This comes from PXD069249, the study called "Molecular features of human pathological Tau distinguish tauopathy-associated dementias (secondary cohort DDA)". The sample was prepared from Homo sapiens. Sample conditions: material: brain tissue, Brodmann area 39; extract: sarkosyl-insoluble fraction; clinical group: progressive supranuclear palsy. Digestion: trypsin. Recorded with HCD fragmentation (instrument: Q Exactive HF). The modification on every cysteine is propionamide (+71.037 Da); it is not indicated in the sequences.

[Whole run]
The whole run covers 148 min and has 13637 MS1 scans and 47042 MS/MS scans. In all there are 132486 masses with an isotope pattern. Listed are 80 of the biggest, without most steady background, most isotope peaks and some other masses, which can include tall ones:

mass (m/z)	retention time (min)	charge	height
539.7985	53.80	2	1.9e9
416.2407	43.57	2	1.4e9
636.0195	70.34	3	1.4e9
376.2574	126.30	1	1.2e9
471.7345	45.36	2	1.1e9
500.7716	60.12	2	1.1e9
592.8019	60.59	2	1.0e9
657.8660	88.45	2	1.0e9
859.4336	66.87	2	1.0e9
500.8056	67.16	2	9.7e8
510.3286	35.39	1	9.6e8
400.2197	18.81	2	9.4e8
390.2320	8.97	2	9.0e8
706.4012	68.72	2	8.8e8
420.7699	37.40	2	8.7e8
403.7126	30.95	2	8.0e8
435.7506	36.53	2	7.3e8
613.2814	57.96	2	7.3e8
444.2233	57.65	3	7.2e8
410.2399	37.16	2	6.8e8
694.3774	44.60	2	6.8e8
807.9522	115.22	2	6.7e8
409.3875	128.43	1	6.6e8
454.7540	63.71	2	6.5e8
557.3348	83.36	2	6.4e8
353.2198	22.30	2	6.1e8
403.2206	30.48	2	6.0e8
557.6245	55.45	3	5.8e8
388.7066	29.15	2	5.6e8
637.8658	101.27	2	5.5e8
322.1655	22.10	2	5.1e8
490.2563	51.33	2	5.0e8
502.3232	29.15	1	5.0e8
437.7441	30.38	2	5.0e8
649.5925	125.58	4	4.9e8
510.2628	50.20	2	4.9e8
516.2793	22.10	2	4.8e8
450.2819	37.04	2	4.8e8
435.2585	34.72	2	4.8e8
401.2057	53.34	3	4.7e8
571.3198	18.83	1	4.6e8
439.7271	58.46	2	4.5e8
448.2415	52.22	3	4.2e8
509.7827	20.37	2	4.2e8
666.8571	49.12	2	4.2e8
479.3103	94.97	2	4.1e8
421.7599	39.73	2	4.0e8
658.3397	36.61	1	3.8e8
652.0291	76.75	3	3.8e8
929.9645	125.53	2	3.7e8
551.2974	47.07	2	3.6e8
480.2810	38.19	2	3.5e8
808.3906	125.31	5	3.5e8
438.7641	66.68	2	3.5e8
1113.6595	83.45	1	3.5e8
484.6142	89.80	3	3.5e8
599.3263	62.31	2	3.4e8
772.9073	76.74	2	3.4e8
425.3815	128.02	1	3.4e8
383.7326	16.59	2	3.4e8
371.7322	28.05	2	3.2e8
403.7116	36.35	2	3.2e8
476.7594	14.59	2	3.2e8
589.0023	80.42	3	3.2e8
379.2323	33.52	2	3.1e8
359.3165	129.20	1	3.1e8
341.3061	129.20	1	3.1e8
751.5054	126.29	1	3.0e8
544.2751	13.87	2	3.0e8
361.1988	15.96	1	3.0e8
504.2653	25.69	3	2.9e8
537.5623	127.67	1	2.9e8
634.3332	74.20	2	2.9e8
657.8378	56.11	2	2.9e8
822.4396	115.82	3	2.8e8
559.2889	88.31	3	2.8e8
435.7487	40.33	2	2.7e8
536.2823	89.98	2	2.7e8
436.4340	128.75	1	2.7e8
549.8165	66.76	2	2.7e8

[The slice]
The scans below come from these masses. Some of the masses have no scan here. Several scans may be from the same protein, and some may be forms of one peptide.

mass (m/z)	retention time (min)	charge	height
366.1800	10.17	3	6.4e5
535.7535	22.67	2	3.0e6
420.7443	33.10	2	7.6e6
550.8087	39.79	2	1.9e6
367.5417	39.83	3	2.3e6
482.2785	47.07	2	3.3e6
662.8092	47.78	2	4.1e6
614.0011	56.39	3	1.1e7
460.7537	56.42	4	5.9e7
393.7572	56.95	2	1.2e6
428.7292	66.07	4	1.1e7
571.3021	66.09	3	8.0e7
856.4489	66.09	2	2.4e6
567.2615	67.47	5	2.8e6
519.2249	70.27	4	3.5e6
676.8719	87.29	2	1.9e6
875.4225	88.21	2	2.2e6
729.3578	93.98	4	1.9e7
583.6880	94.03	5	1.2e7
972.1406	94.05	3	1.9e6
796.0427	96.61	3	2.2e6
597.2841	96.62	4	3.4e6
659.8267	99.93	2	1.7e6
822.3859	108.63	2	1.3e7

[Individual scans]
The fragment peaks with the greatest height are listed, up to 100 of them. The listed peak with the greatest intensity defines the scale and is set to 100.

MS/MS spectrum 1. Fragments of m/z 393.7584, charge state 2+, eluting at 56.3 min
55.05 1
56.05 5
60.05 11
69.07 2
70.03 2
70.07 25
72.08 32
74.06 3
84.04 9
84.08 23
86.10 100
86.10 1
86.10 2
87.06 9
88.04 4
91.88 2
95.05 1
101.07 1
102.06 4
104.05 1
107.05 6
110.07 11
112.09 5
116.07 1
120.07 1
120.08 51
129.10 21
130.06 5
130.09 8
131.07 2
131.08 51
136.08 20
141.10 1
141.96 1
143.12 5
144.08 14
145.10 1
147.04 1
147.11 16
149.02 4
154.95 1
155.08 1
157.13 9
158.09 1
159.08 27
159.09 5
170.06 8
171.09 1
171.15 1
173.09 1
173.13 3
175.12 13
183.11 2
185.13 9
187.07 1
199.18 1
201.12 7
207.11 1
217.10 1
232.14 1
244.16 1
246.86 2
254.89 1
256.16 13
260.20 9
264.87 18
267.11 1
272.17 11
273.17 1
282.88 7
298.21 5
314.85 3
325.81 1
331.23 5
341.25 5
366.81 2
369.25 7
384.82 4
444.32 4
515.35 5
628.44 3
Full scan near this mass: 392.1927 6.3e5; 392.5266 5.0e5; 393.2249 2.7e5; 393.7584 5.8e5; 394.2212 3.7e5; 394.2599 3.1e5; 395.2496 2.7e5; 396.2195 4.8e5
Suggested sequence: SALALAIK (confident, 99%)
Protein: Proteasome subunit alpha type-4 (PSMA4, P25789)
Peak labels: 147.11 (y1); 260.20 (y2); 331.23 (y3); 444.32 (y4); 515.35 (y5); 628.44 (y6); 159.08 (b2); 129.10 (y1-18); 130.09 (y1-17); 60.05 (a1); 131.08 (a2); 244.16 (a3); 256.16 (int ALA); 298.21 (int LAL); 369.25 (int ALAL); 84.08 (immonium K-17); 86.10 (immonium L/I)

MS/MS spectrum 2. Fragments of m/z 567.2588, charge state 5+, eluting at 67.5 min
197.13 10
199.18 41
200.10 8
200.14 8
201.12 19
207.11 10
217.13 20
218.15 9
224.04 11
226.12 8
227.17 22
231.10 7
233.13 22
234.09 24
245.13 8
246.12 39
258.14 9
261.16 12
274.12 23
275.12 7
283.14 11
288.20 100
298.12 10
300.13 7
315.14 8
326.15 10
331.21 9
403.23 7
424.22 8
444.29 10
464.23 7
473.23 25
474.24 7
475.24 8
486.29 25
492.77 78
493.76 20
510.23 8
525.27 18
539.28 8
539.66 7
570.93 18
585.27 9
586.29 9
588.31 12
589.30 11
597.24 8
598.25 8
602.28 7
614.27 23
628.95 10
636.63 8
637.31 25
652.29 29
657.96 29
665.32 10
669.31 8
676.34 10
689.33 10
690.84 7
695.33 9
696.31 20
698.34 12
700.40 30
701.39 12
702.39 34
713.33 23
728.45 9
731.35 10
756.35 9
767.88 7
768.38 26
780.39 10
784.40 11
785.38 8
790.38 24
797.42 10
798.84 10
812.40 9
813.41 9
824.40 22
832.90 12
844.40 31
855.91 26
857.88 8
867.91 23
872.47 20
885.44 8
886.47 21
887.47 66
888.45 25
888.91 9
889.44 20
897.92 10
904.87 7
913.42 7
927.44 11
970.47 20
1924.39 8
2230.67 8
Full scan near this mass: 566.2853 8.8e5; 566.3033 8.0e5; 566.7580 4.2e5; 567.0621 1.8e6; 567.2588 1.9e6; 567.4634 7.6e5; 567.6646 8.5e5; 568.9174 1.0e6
Suggested sequence: WQQGNVFSCSVM(+15.99)HEALHNHYTQK selected as M+1 (probable, 85%)
Protein: Immunoglobulin gamma-1 heavy chain (P0DOX5) (or a close relative)
Peak labels: 539.28 (y4); 676.34 (y5); 226.12 (y5^3); 790.38 (y6); 927.44 (y7); 464.23 (y7^2); 689.33 (y11^2); 812.40 (y13^2); 855.91 (y14^2); 570.93 (y14^3); 628.95 (y15^3); 657.96 (y16^3); 315.14 (b2); 614.27 (b5); 713.33 (b6); 258.14 (y2-17); 780.39 (y13-64^2); 298.12 (b2-17); 597.24 (b5-17); 695.33 (b6-18); 696.31 (b6-17)
Apparently also in the isolation window: FPGQLNADLR, 2+, precursor 565.80. Ions: 245.13 (b2); 288.20 (y2); 403.23 (y3); 588.31 (y5); 701.39 (y6); 886.47 (y8)

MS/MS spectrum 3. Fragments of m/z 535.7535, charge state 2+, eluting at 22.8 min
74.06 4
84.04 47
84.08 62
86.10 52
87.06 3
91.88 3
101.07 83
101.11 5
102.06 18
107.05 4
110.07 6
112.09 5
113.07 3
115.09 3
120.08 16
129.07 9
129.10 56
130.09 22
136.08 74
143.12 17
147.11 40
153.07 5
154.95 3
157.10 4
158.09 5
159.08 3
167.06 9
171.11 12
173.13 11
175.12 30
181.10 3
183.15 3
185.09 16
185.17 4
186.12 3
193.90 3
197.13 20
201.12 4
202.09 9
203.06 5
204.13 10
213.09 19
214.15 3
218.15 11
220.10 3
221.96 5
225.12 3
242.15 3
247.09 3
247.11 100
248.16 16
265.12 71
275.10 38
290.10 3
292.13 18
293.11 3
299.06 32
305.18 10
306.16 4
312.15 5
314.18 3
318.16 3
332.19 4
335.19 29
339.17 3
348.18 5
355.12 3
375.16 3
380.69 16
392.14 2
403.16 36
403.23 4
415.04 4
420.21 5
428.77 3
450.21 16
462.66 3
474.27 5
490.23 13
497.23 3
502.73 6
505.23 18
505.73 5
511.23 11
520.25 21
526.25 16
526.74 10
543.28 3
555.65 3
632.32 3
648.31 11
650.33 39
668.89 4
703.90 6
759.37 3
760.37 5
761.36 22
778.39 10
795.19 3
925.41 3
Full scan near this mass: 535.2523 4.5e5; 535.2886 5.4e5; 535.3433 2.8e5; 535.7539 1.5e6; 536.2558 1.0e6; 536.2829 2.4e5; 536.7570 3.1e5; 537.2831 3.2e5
Suggested sequence: EYQLSDSTK (confident, 99%)
Protein: Guanine nucleotide-binding protein G(q) subunit alpha (GNAQ, P50148)
Peak labels: 147.11 (y1); 248.16 (y2); 335.19 (y3); 450.21 (y4); 650.33 (y6); 778.39 (y7); 293.11 (b2); 129.10 (y1-18); 130.09 (y1-17); 318.16 (y3-17); 632.32 (y6-18); 760.37 (y7-18); 761.36 (y7-17); 380.69 (y7-18^2); 275.10 (b2-18); 403.16 (b3-18); 102.06 (a1); 265.12 (a2); 526.74 (precursor-18^2); 290.10 (int SDS); 74.06 (immonium T); 84.04 (immonium E-18); 84.08 (immonium K-17); 86.10 (immonium L/I); 101.07 (immonium Q); 101.11 (immonium K); 136.08 (immonium Y)

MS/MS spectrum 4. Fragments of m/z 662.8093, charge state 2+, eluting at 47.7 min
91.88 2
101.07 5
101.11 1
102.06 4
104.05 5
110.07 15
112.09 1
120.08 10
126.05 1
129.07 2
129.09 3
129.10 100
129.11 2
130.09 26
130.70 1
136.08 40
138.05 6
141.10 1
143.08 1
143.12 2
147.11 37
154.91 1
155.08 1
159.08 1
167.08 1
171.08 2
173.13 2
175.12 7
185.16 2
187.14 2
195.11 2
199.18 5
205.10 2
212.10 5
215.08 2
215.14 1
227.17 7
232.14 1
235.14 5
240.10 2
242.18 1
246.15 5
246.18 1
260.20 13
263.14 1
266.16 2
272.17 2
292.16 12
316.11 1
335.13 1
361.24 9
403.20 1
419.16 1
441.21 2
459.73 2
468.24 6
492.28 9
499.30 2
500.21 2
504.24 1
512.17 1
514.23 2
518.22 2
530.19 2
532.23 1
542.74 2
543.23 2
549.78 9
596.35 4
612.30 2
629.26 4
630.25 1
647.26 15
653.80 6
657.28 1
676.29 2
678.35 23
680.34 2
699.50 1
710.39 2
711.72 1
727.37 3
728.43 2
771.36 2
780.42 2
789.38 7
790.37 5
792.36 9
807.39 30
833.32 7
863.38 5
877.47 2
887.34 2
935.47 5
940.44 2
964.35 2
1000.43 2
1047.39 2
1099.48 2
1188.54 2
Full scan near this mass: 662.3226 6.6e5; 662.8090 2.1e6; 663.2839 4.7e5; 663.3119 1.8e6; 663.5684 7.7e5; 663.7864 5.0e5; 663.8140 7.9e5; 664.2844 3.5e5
Suggested sequence: (-17.03)-QDYKEGEMTLK (confident, 99%)
Protein: Proteasome subunit alpha type-4 (PSMA4, P25789)
Peak labels: 147.11 (y1); 260.20 (y2); 361.24 (y3); 492.28 (y4); 678.35 (y6); 807.39 (y7); 468.24 (y8^2); 549.78 (y9^2); 518.22 (b4); 647.26 (b5); 833.32 (b7); 129.10 (y1-18); 130.09 (y1-17); 242.18 (y2-18); 789.38 (y7-18); 459.73 (y8-17^2); 500.21 (b4-18); 629.26 (b5-18); 653.80 (precursor-18^2); 187.14 (int TL-28); 215.14 (int TL); 292.16 (int YK); 316.11 (int EGE); 419.16 (int GEMT); 101.07 (immonium Q); 101.11 (immonium K); 102.06 (immonium E); 104.05 (immonium M); 136.08 (immonium Y)

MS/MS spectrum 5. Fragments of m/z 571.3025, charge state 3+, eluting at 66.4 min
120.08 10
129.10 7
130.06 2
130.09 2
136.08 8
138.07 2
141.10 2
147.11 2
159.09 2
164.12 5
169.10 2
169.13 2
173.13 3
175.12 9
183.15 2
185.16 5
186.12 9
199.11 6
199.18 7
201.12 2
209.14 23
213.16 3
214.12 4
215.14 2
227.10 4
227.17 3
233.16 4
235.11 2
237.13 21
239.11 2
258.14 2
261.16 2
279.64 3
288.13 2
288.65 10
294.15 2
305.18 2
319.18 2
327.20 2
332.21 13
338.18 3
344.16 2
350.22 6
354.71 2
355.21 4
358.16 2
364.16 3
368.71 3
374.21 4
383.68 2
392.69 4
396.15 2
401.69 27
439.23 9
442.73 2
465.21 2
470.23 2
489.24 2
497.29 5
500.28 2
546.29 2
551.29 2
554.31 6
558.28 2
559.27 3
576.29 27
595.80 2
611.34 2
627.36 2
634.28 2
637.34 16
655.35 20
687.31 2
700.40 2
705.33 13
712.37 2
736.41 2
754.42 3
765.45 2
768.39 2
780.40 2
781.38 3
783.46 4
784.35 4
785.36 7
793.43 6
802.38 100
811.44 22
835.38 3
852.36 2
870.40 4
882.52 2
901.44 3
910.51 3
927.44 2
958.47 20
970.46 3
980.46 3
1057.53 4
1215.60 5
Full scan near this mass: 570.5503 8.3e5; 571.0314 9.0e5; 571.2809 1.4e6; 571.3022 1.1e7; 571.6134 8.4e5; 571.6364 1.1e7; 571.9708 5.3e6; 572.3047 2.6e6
Suggested sequence: HVLFGTVGVPEHTYR (confident, 99%)
Protein: Thy-1 membrane glycoprotein (THY1, P04216)
Peak labels: 175.12 (y1); 338.18 (y2); 439.23 (y3); 576.29 (y4); 288.65 (y4^2); 705.33 (y5); 802.38 (y6); 401.69 (y6^2); 901.44 (y7); 958.47 (y8); 1057.53 (y9); 1215.60 (y11); 237.13 (b2); 350.22 (b3); 497.29 (b4); 554.31 (b5); 655.35 (b6); 754.42 (b7); 811.44 (b8); 910.51 (b9); 558.28 (y4-18); 279.64 (y4-18^2); 687.31 (y5-18); 344.16 (y5-18^2); 785.36 (y6-17); 392.69 (y6-18^2); 332.21 (b3-18); 319.18 (b6-18^2); 736.41 (b7-18); 368.71 (b7-18^2); 793.43 (b8-18); 209.14 (a2); 627.36 (a6); 882.52 (a9); 173.13 (int TV-28); 185.16 (int VL-28); 199.11 (int PE-28); 201.12 (int TV); 213.16 (int VL); 227.10 (int PE); 233.16 (int LF-28); 239.11 (int HT); 258.14 (int GTV); 261.16 (int LF); 364.16 (int PEH); 465.21 (int PEHT); 120.08 (immonium F); 136.08 (immonium Y)

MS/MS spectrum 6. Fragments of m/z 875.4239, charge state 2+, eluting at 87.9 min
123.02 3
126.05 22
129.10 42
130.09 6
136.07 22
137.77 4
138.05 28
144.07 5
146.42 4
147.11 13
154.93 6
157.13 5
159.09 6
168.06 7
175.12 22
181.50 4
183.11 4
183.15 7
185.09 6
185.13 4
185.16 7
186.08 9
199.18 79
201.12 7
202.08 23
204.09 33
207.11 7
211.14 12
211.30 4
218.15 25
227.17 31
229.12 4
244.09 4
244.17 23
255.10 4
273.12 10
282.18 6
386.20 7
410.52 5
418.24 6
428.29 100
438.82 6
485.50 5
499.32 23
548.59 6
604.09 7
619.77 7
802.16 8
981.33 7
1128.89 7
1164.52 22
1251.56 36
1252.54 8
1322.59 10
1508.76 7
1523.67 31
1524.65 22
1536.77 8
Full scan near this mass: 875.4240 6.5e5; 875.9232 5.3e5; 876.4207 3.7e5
Suggested sequence: no peptide assigned

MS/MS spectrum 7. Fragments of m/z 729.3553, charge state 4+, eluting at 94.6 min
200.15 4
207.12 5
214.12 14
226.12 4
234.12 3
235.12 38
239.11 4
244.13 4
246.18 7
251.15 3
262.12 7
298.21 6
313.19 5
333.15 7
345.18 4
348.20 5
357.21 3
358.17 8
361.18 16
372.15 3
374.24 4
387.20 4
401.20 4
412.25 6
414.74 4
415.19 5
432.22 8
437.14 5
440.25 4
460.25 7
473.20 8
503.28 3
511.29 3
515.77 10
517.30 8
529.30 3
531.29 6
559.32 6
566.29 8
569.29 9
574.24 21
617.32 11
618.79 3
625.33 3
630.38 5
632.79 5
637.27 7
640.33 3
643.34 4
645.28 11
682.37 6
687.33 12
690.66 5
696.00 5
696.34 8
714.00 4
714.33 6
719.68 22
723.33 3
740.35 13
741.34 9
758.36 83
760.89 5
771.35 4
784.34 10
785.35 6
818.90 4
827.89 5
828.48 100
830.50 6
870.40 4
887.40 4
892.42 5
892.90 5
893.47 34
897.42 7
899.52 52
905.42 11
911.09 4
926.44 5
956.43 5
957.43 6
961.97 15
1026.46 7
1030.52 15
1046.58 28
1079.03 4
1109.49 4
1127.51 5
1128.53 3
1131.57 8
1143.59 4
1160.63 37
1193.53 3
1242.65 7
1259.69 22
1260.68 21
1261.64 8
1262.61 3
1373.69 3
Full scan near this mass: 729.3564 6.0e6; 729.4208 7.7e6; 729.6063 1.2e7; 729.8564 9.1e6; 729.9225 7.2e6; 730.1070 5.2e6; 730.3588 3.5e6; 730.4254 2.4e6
Suggested sequence: LATDKNDPHLCDFIETHYLNEQVK (confident, 99%)
Protein: Ferritin heavy chain (FTH1, P02794)
Peak labels: 246.18 (y2); 374.24 (y3); 503.28 (y4); 617.32 (y5); 893.47 (y7); 1030.52 (y8); 515.77 (y8^2); 1131.57 (y9); 566.29 (y9^2); 1373.69 (y11); 760.89 (y12^2); 905.42 (y14^2); 961.97 (y15^2); 687.33 (y16^3); 1079.03 (y17^2); 719.68 (y17^3); 401.20 (b4); 529.30 (b5); 643.34 (b6); 758.36 (b7); 771.35 (b13^2); 827.89 (b14^2); 892.42 (b15^2); 357.21 (y3-17); 511.29 (b5-18); 625.33 (b6-18); 740.35 (b7-18); 741.34 (b7-17); 818.90 (b14-18^2); 345.18 (int TDK); 348.20 (int PHL); 358.17 (int DKN); 372.15 (int NEQ); 437.14 (int CDF); 473.20 (int DKND); 637.27 (int PHLCD); 784.34 (int PHLCDF)

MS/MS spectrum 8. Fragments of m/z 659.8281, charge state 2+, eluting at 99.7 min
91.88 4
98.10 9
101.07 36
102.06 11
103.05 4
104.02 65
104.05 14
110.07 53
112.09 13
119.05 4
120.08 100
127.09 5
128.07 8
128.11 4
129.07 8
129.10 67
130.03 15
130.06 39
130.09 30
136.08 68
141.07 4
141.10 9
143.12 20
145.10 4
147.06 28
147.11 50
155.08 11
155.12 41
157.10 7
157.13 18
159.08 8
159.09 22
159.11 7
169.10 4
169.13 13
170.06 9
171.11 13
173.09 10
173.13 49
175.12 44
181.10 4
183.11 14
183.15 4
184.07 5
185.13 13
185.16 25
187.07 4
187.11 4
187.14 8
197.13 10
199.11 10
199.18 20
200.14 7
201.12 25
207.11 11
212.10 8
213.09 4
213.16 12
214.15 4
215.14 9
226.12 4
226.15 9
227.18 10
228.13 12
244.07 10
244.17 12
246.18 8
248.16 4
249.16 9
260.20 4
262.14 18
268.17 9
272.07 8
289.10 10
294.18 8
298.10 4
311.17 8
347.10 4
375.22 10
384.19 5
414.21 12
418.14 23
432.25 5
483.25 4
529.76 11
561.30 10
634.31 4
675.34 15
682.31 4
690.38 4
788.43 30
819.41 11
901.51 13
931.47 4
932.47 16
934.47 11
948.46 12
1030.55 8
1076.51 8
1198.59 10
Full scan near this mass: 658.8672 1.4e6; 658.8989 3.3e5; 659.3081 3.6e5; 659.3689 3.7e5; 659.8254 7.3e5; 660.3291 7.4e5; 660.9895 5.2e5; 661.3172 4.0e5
Suggested sequence: CNEIINWLDK (confident, 99%)
Protein: Heat shock cognate 71 kDa protein (HSPA8, P11142)
Peak labels: 147.11 (y1); 262.14 (y2); 375.22 (y3); 561.30 (y4); 675.34 (y5); 788.43 (y6); 901.51 (y7); 1030.55 (y8); 289.10 (b2); 418.14 (b3); 129.10 (y1-18); 130.09 (y1-17); 272.07 (b2-17); 147.06 (a1); 102.06 (immonium E); 159.09 (immonium W)

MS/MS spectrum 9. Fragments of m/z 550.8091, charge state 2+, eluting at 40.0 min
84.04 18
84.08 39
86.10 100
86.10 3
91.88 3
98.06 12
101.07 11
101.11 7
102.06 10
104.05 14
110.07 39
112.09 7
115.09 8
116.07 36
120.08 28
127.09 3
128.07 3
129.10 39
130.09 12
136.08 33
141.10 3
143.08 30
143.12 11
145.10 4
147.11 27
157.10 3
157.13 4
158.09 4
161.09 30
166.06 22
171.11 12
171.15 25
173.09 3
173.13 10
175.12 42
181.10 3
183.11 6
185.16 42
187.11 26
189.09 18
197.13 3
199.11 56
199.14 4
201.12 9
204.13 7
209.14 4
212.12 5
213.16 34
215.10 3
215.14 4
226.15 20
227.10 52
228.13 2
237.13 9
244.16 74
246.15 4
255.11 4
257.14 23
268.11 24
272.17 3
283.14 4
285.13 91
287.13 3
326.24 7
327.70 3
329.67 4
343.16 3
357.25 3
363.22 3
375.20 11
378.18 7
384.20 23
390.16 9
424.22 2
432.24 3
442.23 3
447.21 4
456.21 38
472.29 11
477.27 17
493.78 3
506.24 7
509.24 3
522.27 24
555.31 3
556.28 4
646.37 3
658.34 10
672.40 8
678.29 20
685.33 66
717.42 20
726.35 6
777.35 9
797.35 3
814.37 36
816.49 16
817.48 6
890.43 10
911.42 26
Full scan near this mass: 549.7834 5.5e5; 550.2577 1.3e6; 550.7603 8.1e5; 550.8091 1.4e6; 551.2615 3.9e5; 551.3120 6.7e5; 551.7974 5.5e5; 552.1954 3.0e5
Suggested sequence: FHVATSTLPK (confident, 99%)
Protein: G-protein coupled receptor 37-like 1 (GPR37L1, O60883)
Peak labels: 147.11 (y1); 244.16 (y2); 357.25 (y3); 646.37 (y6); 717.42 (y7); 816.49 (y8); 477.27 (y9^2); 285.13 (b2); 384.20 (b3); 556.28 (b5); 129.10 (y1-18); 130.09 (y1-17); 226.15 (y2-18); 726.35 (b7-18); 257.14 (a2); 84.08 (immonium K-17); 86.10 (immonium L/I); 101.11 (immonium K); 110.07 (immonium H); 120.08 (immonium F)

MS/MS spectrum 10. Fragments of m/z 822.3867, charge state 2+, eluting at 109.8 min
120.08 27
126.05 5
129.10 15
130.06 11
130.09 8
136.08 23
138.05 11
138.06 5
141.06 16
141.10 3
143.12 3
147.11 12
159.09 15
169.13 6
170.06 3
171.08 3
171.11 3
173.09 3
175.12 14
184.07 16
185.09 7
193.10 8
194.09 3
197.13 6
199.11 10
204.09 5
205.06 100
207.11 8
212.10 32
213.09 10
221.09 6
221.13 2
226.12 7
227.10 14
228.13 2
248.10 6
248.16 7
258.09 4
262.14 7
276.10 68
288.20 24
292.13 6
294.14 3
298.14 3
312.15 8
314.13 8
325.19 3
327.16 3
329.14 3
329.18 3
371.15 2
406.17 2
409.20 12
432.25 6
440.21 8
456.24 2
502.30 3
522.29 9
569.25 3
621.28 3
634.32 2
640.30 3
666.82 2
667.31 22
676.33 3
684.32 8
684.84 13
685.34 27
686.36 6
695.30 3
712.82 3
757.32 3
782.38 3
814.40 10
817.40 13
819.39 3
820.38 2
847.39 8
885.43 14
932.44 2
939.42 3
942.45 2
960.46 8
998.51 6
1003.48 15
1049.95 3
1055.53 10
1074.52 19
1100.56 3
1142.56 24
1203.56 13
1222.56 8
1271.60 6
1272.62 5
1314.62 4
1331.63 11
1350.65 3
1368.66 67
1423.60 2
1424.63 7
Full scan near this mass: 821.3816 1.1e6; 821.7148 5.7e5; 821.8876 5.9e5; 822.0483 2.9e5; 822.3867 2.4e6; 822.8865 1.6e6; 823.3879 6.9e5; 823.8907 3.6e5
Suggested sequence: M(+15.99)GAPESGLAEYLFDK (confident, 99%)
Protein: Ferritin heavy chain (FTH1, P02794)
Peak labels: 147.11 (y1); 262.14 (y2); 409.20 (y3); 522.29 (y4); 685.34 (y5); 814.40 (y6); 885.43 (y7); 998.51 (y8); 1055.53 (y9); 1142.56 (y10); 1271.60 (y11); 1368.66 (y12); 684.84 (y12^2); 205.06 (b2); 276.10 (b3); 129.10 (y1-18); 130.09 (y1-17); 1350.65 (y12-18); 676.33 (y12-17^2); 141.06 (b2-64); 212.10 (b3-64); 258.09 (b3-18); 248.10 (a3); 143.12 (int GL-28); 171.11 (int GL); 199.11 (int PE-28); 226.12 (int GAP); 227.10 (int PE); 298.14 (int APE); 314.13 (int PES); 329.18 (int SGLA); 371.15 (int PESG); 120.08 (immonium F); 136.08 (immonium Y)

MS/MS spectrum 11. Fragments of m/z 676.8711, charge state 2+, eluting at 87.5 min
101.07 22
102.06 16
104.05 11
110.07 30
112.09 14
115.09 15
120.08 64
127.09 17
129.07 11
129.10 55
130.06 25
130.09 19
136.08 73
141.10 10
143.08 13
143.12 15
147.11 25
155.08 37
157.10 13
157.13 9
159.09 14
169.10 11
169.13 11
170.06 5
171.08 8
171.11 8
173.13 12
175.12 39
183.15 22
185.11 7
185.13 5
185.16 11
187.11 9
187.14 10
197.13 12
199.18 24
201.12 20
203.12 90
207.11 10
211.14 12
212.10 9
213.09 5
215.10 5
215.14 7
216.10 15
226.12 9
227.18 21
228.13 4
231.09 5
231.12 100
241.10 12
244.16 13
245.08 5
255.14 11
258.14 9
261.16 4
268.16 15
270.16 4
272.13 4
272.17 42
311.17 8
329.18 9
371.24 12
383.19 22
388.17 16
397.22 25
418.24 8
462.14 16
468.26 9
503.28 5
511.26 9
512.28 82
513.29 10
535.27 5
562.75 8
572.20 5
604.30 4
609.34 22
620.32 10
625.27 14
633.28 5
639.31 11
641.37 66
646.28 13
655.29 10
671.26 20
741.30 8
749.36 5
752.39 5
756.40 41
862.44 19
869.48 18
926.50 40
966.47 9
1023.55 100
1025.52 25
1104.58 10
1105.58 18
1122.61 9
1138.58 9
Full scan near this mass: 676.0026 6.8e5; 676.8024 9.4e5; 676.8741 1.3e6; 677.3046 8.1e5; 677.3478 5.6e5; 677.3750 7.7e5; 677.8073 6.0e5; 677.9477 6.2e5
Suggested sequence: MVVPGLDGAQIPR (confident, 99%)
Protein: Fatty acid synthase (FASN, P49327)
Peak labels: 175.12 (y1); 272.17 (y2); 641.37 (y6); 756.40 (y7); 869.48 (y8); 926.50 (y9); 1023.55 (y10); 512.28 (y10^2); 1122.61 (y11); 231.12 (b2); 255.14 (y2-17); 503.28 (y10-18^2); 203.12 (a2); 268.16 (int PGL); 383.19 (int PGLD); 101.07 (immonium Q); 104.05 (immonium M); 112.09 (immonium R-17)

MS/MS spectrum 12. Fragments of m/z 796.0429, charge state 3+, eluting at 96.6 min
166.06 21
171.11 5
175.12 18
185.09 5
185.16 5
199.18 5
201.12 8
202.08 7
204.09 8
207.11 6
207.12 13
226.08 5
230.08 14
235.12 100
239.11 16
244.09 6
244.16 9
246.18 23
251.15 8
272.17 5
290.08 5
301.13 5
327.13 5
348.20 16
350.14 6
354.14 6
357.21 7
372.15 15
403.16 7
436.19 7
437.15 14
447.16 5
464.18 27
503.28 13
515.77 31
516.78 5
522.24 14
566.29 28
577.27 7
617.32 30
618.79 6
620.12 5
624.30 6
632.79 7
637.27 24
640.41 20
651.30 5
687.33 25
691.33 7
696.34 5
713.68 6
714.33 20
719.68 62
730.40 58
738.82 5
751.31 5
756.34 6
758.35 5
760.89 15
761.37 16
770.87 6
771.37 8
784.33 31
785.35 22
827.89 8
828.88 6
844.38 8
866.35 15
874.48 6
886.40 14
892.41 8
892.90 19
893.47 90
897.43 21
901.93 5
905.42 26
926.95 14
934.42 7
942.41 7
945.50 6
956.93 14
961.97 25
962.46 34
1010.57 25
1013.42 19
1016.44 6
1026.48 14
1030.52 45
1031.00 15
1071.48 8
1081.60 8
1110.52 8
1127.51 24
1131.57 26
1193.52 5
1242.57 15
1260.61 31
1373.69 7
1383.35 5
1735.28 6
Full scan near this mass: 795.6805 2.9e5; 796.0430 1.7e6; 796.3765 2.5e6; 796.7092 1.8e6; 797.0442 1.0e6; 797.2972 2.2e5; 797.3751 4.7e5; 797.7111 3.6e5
Relative to scan 7, this peptide measures about 528.29 Da lighter. Shared peaks include that scan's y9, y9^2, y11, y12^2, y14^2, y15^2, y16^3 and y17^3. Shifted by that mass: that scan's b7 to 230.08 (b2 here).
Suggested sequence: NDPHLCDFIETHYLNEQVK (confident, 99%)
Protein: Ferritin heavy chain (FTH1, P02794)
Peak labels: 246.18 (y2); 503.28 (y4); 617.32 (y5); 730.40 (y6); 893.47 (y7); 1030.52 (y8); 515.77 (y8^2); 1131.57 (y9); 566.29 (y9^2); 1260.61 (y10); 1373.69 (y11); 760.89 (y12^2); 905.42 (y14^2); 961.97 (y15^2); 687.33 (y16^3); 719.68 (y17^3); 230.08 (b2); 327.13 (b3); 464.18 (b4); 577.27 (b5); 751.31 (b6); 866.35 (b7); 1013.42 (b8); 942.41 (b15^2); 357.21 (y3-17); 1127.51 (y18-18^2); 447.16 (b4-17); 738.82 (b12-17^2); 202.08 (a2); 436.19 (a4); 348.20 (int PHL); 350.14 (int DPH); 372.15 (int NEQ); 403.16 (int LCD); 437.15 (int CDF); 637.27 (int PHLCD); 784.33 (int PHLCDF); 962.46 (y15^2 M+1)

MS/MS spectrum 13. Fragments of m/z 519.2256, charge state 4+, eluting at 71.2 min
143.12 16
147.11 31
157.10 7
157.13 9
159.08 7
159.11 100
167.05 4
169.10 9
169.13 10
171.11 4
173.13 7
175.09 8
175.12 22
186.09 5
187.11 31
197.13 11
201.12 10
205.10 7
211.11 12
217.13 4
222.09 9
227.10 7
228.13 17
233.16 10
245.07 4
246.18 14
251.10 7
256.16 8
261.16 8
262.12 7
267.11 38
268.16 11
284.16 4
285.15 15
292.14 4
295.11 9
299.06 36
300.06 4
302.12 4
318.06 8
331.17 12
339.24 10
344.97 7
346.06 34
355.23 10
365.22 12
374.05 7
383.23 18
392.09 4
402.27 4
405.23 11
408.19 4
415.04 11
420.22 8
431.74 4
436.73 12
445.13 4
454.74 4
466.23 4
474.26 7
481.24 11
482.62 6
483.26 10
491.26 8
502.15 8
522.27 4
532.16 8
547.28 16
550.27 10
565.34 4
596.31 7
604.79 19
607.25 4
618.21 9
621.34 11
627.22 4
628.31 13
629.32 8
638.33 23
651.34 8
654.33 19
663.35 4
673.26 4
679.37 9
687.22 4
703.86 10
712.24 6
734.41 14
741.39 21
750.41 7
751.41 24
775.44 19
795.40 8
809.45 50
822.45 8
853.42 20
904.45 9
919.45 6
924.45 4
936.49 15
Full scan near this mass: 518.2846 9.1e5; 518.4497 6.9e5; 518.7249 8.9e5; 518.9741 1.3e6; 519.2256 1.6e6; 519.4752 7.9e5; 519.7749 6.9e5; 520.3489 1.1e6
Suggested sequence: unassigned

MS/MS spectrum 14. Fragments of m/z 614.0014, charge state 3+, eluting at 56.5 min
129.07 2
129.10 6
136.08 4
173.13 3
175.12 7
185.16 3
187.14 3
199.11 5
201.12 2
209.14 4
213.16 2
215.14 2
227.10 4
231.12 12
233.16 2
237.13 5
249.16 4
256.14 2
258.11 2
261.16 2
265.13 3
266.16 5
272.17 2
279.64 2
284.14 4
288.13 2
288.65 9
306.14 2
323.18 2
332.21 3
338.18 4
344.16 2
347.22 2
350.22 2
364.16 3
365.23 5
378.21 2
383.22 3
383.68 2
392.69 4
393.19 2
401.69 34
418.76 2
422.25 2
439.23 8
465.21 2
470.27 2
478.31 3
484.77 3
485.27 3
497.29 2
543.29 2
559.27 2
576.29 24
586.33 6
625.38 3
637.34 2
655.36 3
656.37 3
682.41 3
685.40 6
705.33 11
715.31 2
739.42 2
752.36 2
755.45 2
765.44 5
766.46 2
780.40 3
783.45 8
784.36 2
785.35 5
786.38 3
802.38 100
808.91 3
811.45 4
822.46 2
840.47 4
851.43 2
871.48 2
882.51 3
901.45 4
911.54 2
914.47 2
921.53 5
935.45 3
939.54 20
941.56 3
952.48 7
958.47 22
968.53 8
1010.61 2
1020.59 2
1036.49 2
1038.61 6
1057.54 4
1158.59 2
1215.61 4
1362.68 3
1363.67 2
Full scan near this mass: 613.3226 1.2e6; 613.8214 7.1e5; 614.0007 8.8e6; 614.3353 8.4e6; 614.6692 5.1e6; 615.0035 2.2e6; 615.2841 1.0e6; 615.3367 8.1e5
Against scan 5, this peptide measures about 128.10 Da heavier. The peaks in common include that scan's y4^2, y5, y6, y6^2, y7, y8, y9 and y11. Moved by the same mass: that scan's b2 to 365.23 (b3 here), b3 to 478.31 (b4 here), b4 to 625.38 (b5 here), b5 to 682.41 (b6 here), b6 to 783.45 (b7 here).
Suggested sequence: KHVLFGTVGVPEHTYR (confident, 99%)
Protein: Thy-1 membrane glycoprotein (THY1, P04216)
Peak labels: 175.12 (y1); 338.18 (y2); 439.23 (y3); 576.29 (y4); 288.65 (y4^2); 705.33 (y5); 802.38 (y6); 401.69 (y6^2); 901.45 (y7); 958.47 (y8); 1057.54 (y9); 1158.59 (y10); 1215.61 (y11); 1362.68 (y12); 266.16 (b2); 365.23 (b3); 478.31 (b4); 625.38 (b5); 682.41 (b6); 783.45 (b7); 882.51 (b8); 939.54 (b9); 470.27 (b9^2); 1038.61 (b10); 559.27 (y4-17); 279.64 (y4-18^2); 344.16 (y5-18^2); 785.35 (y6-17); 392.69 (y6-18^2); 393.19 (y6-17^2); 347.22 (b3-18); 765.44 (b7-18); 383.22 (b7-18^2); 921.53 (b9-18); 1020.59 (b10-18); 1010.61 (a10); 173.13 (int TV-28); 185.16 (int VL-28); 199.11 (int PE-28); 201.12 (int TV); 209.14 (int HV-28); 213.16 (int VL); 227.10 (int PE); 233.16 (int LF-28); 237.13 (int HV); 261.16 (int LF); 288.13 (int FGT-18); 306.14 (int FGT); 350.22 (int HVL); 364.16 (int PEH); 465.21 (int PEHT); 497.29 (int HVLF); 136.08 (immonium Y)

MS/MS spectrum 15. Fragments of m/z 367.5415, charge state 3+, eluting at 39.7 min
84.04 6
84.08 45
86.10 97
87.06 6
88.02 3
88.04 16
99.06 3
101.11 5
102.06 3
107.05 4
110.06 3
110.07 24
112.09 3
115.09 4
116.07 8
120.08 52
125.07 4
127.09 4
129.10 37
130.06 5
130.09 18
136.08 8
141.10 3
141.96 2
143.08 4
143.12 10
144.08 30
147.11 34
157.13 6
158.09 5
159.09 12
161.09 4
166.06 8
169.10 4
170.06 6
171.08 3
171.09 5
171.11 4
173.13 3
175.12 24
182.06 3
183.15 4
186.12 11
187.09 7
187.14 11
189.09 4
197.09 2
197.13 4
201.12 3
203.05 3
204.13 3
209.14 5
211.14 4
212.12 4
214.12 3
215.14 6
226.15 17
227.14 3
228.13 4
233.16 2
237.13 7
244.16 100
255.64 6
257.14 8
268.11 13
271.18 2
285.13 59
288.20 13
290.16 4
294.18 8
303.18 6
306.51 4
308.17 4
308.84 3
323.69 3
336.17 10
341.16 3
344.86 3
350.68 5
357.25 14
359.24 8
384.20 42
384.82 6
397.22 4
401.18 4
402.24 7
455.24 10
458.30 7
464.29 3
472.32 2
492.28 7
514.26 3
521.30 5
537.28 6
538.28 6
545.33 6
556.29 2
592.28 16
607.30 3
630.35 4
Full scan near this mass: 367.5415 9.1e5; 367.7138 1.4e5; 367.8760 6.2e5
The same neutral mass as scan 9, in a different charge state and at about the same time. Shared peaks include that scan's b2, b3, b5, y1, y2 and y3.
Suggested sequence: FHVATSTLPK (confident, 99%)
Protein: G-protein coupled receptor 37-like 1 (GPR37L1, O60883)
Peak labels: 147.11 (y1); 244.16 (y2); 357.25 (y3); 458.30 (y4); 545.33 (y5); 285.13 (b2); 384.20 (b3); 455.24 (b4); 556.29 (b5); 129.10 (y1-18); 130.09 (y1-17); 226.15 (y2-18); 227.14 (y2-17); 538.28 (b5-18); 257.14 (a2); 143.12 (int VA-28); 161.09 (int TS-28); 171.08 (int TS-18); 171.11 (int VA); 183.15 (int LP-28); 187.14 (int TL-28); 189.09 (int TS); 197.13 (int TL-18); 209.14 (int HV-28); 211.14 (int LP); 215.14 (int TL); 237.13 (int HV); 308.17 (int HVA); 84.08 (immonium K-17); 86.10 (immonium L/I); 101.11 (immonium K); 110.07 (immonium H); 120.08 (immonium F)

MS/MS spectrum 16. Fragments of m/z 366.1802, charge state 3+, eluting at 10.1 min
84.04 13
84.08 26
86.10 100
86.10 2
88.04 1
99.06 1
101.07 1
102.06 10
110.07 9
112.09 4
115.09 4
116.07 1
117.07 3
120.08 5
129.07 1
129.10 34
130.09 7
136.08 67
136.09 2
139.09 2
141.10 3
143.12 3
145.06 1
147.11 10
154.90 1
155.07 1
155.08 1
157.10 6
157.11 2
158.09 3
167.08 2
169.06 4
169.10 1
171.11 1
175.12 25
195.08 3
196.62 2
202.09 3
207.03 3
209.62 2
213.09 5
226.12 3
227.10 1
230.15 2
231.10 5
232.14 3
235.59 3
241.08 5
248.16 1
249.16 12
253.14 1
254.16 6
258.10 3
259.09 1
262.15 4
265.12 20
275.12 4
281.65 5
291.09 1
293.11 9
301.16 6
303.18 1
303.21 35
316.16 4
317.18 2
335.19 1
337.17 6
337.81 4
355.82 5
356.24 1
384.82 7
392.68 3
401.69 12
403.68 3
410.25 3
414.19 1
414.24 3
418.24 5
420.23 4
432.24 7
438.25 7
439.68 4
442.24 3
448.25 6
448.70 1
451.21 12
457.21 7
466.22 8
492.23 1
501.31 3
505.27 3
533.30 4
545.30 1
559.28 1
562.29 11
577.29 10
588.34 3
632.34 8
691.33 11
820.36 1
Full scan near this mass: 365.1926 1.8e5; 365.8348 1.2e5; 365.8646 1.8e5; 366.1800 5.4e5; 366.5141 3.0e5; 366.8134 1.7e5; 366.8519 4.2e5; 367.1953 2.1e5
Suggested sequence: LYEEGSN(+0.98)KR (confident, 99%)
Protein: Proteasome subunit alpha type-3 (PSMA3, P25788)
Peak labels: 175.12 (y1); 303.21 (y2); 418.24 (y3); 209.62 (y3^2); 505.27 (y4); 253.14 (y4^2); 562.29 (y5); 281.65 (y5^2); 691.33 (y6); 492.23 (y8^2); 157.11 (y1-18); 158.09 (y1-17); 337.17 (y6-18^2); 401.69 (y7-18^2); 249.16 (a2); 117.07 (int GS-28); 145.06 (int GS); 231.10 (int EE-28); 241.08 (int EE-18); 259.09 (int EE); 265.12 (int YE-28); 293.11 (int YE); 84.04 (immonium E-18); 84.08 (immonium K-17); 86.10 (immonium L/I); 102.06 (immonium E); 112.09 (immonium R-17); 136.08 (immonium Y)

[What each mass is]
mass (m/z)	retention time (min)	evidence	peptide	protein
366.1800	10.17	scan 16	LYEEGSN(+0.98)KR	PSMA3
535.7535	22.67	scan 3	EYQLSDSTK	GNAQ
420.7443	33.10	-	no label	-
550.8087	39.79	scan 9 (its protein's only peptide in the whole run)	FHVATSTLPK	GPR37L1 (rests on one peptide)
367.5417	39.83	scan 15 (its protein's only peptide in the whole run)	FHVATSTLPK	GPR37L1 (rests on one peptide)
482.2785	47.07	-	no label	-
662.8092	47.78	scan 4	(-17.03)-QDYKEGEMTLK	PSMA4
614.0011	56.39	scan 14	KHVLFGTVGVPEHTYR	THY1
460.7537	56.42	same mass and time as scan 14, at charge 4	KHVLFGTVGVPEHTYR	THY1
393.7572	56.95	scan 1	SALALAIK	PSMA4
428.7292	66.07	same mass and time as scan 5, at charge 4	HVLFGTVGVPEHTYR	THY1
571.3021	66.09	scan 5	HVLFGTVGVPEHTYR	THY1
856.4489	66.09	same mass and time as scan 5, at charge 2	HVLFGTVGVPEHTYR	THY1
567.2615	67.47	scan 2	WQQGNVFSCSVM(+15.99)HEALHNHYTQK selected as M+1	Immunoglobulin gamma-1 heavy chain (P0DOX5) (or a close relative)
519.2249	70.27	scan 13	no label	-
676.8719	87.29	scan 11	MVVPGLDGAQIPR	FASN
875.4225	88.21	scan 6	no label	-
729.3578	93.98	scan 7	LATDKNDPHLCDFIETHYLNEQVK	FTH1
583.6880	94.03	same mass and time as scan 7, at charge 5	LATDKNDPHLCDFIETHYLNEQVK	FTH1
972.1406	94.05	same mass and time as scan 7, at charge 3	LATDKNDPHLCDFIETHYLNEQVK	FTH1
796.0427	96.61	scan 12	NDPHLCDFIETHYLNEQVK	FTH1
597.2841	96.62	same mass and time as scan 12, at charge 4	NDPHLCDFIETHYLNEQVK	FTH1
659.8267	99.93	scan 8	CNEIINWLDK	HSPA8
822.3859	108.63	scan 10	M(+15.99)GAPESGLAEYLFDK	FTH1

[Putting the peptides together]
- Scans 1 and 4: 2 peptides of Proteasome subunit alpha type-4 (PSMA4, P25789). These scans cover residues 177-195 of its 261 residues.
- Scans 5 and 14: 2 peptides of Thy-1 membrane glycoprotein (THY1, P04216). These scans cover residues 60-75 of its 161 residues.
- Scans 7, 10 and 12: 3 peptides of Ferritin heavy chain (FTH1, P02794). These scans cover residues 121-144 and 159-173 of its 183 residues.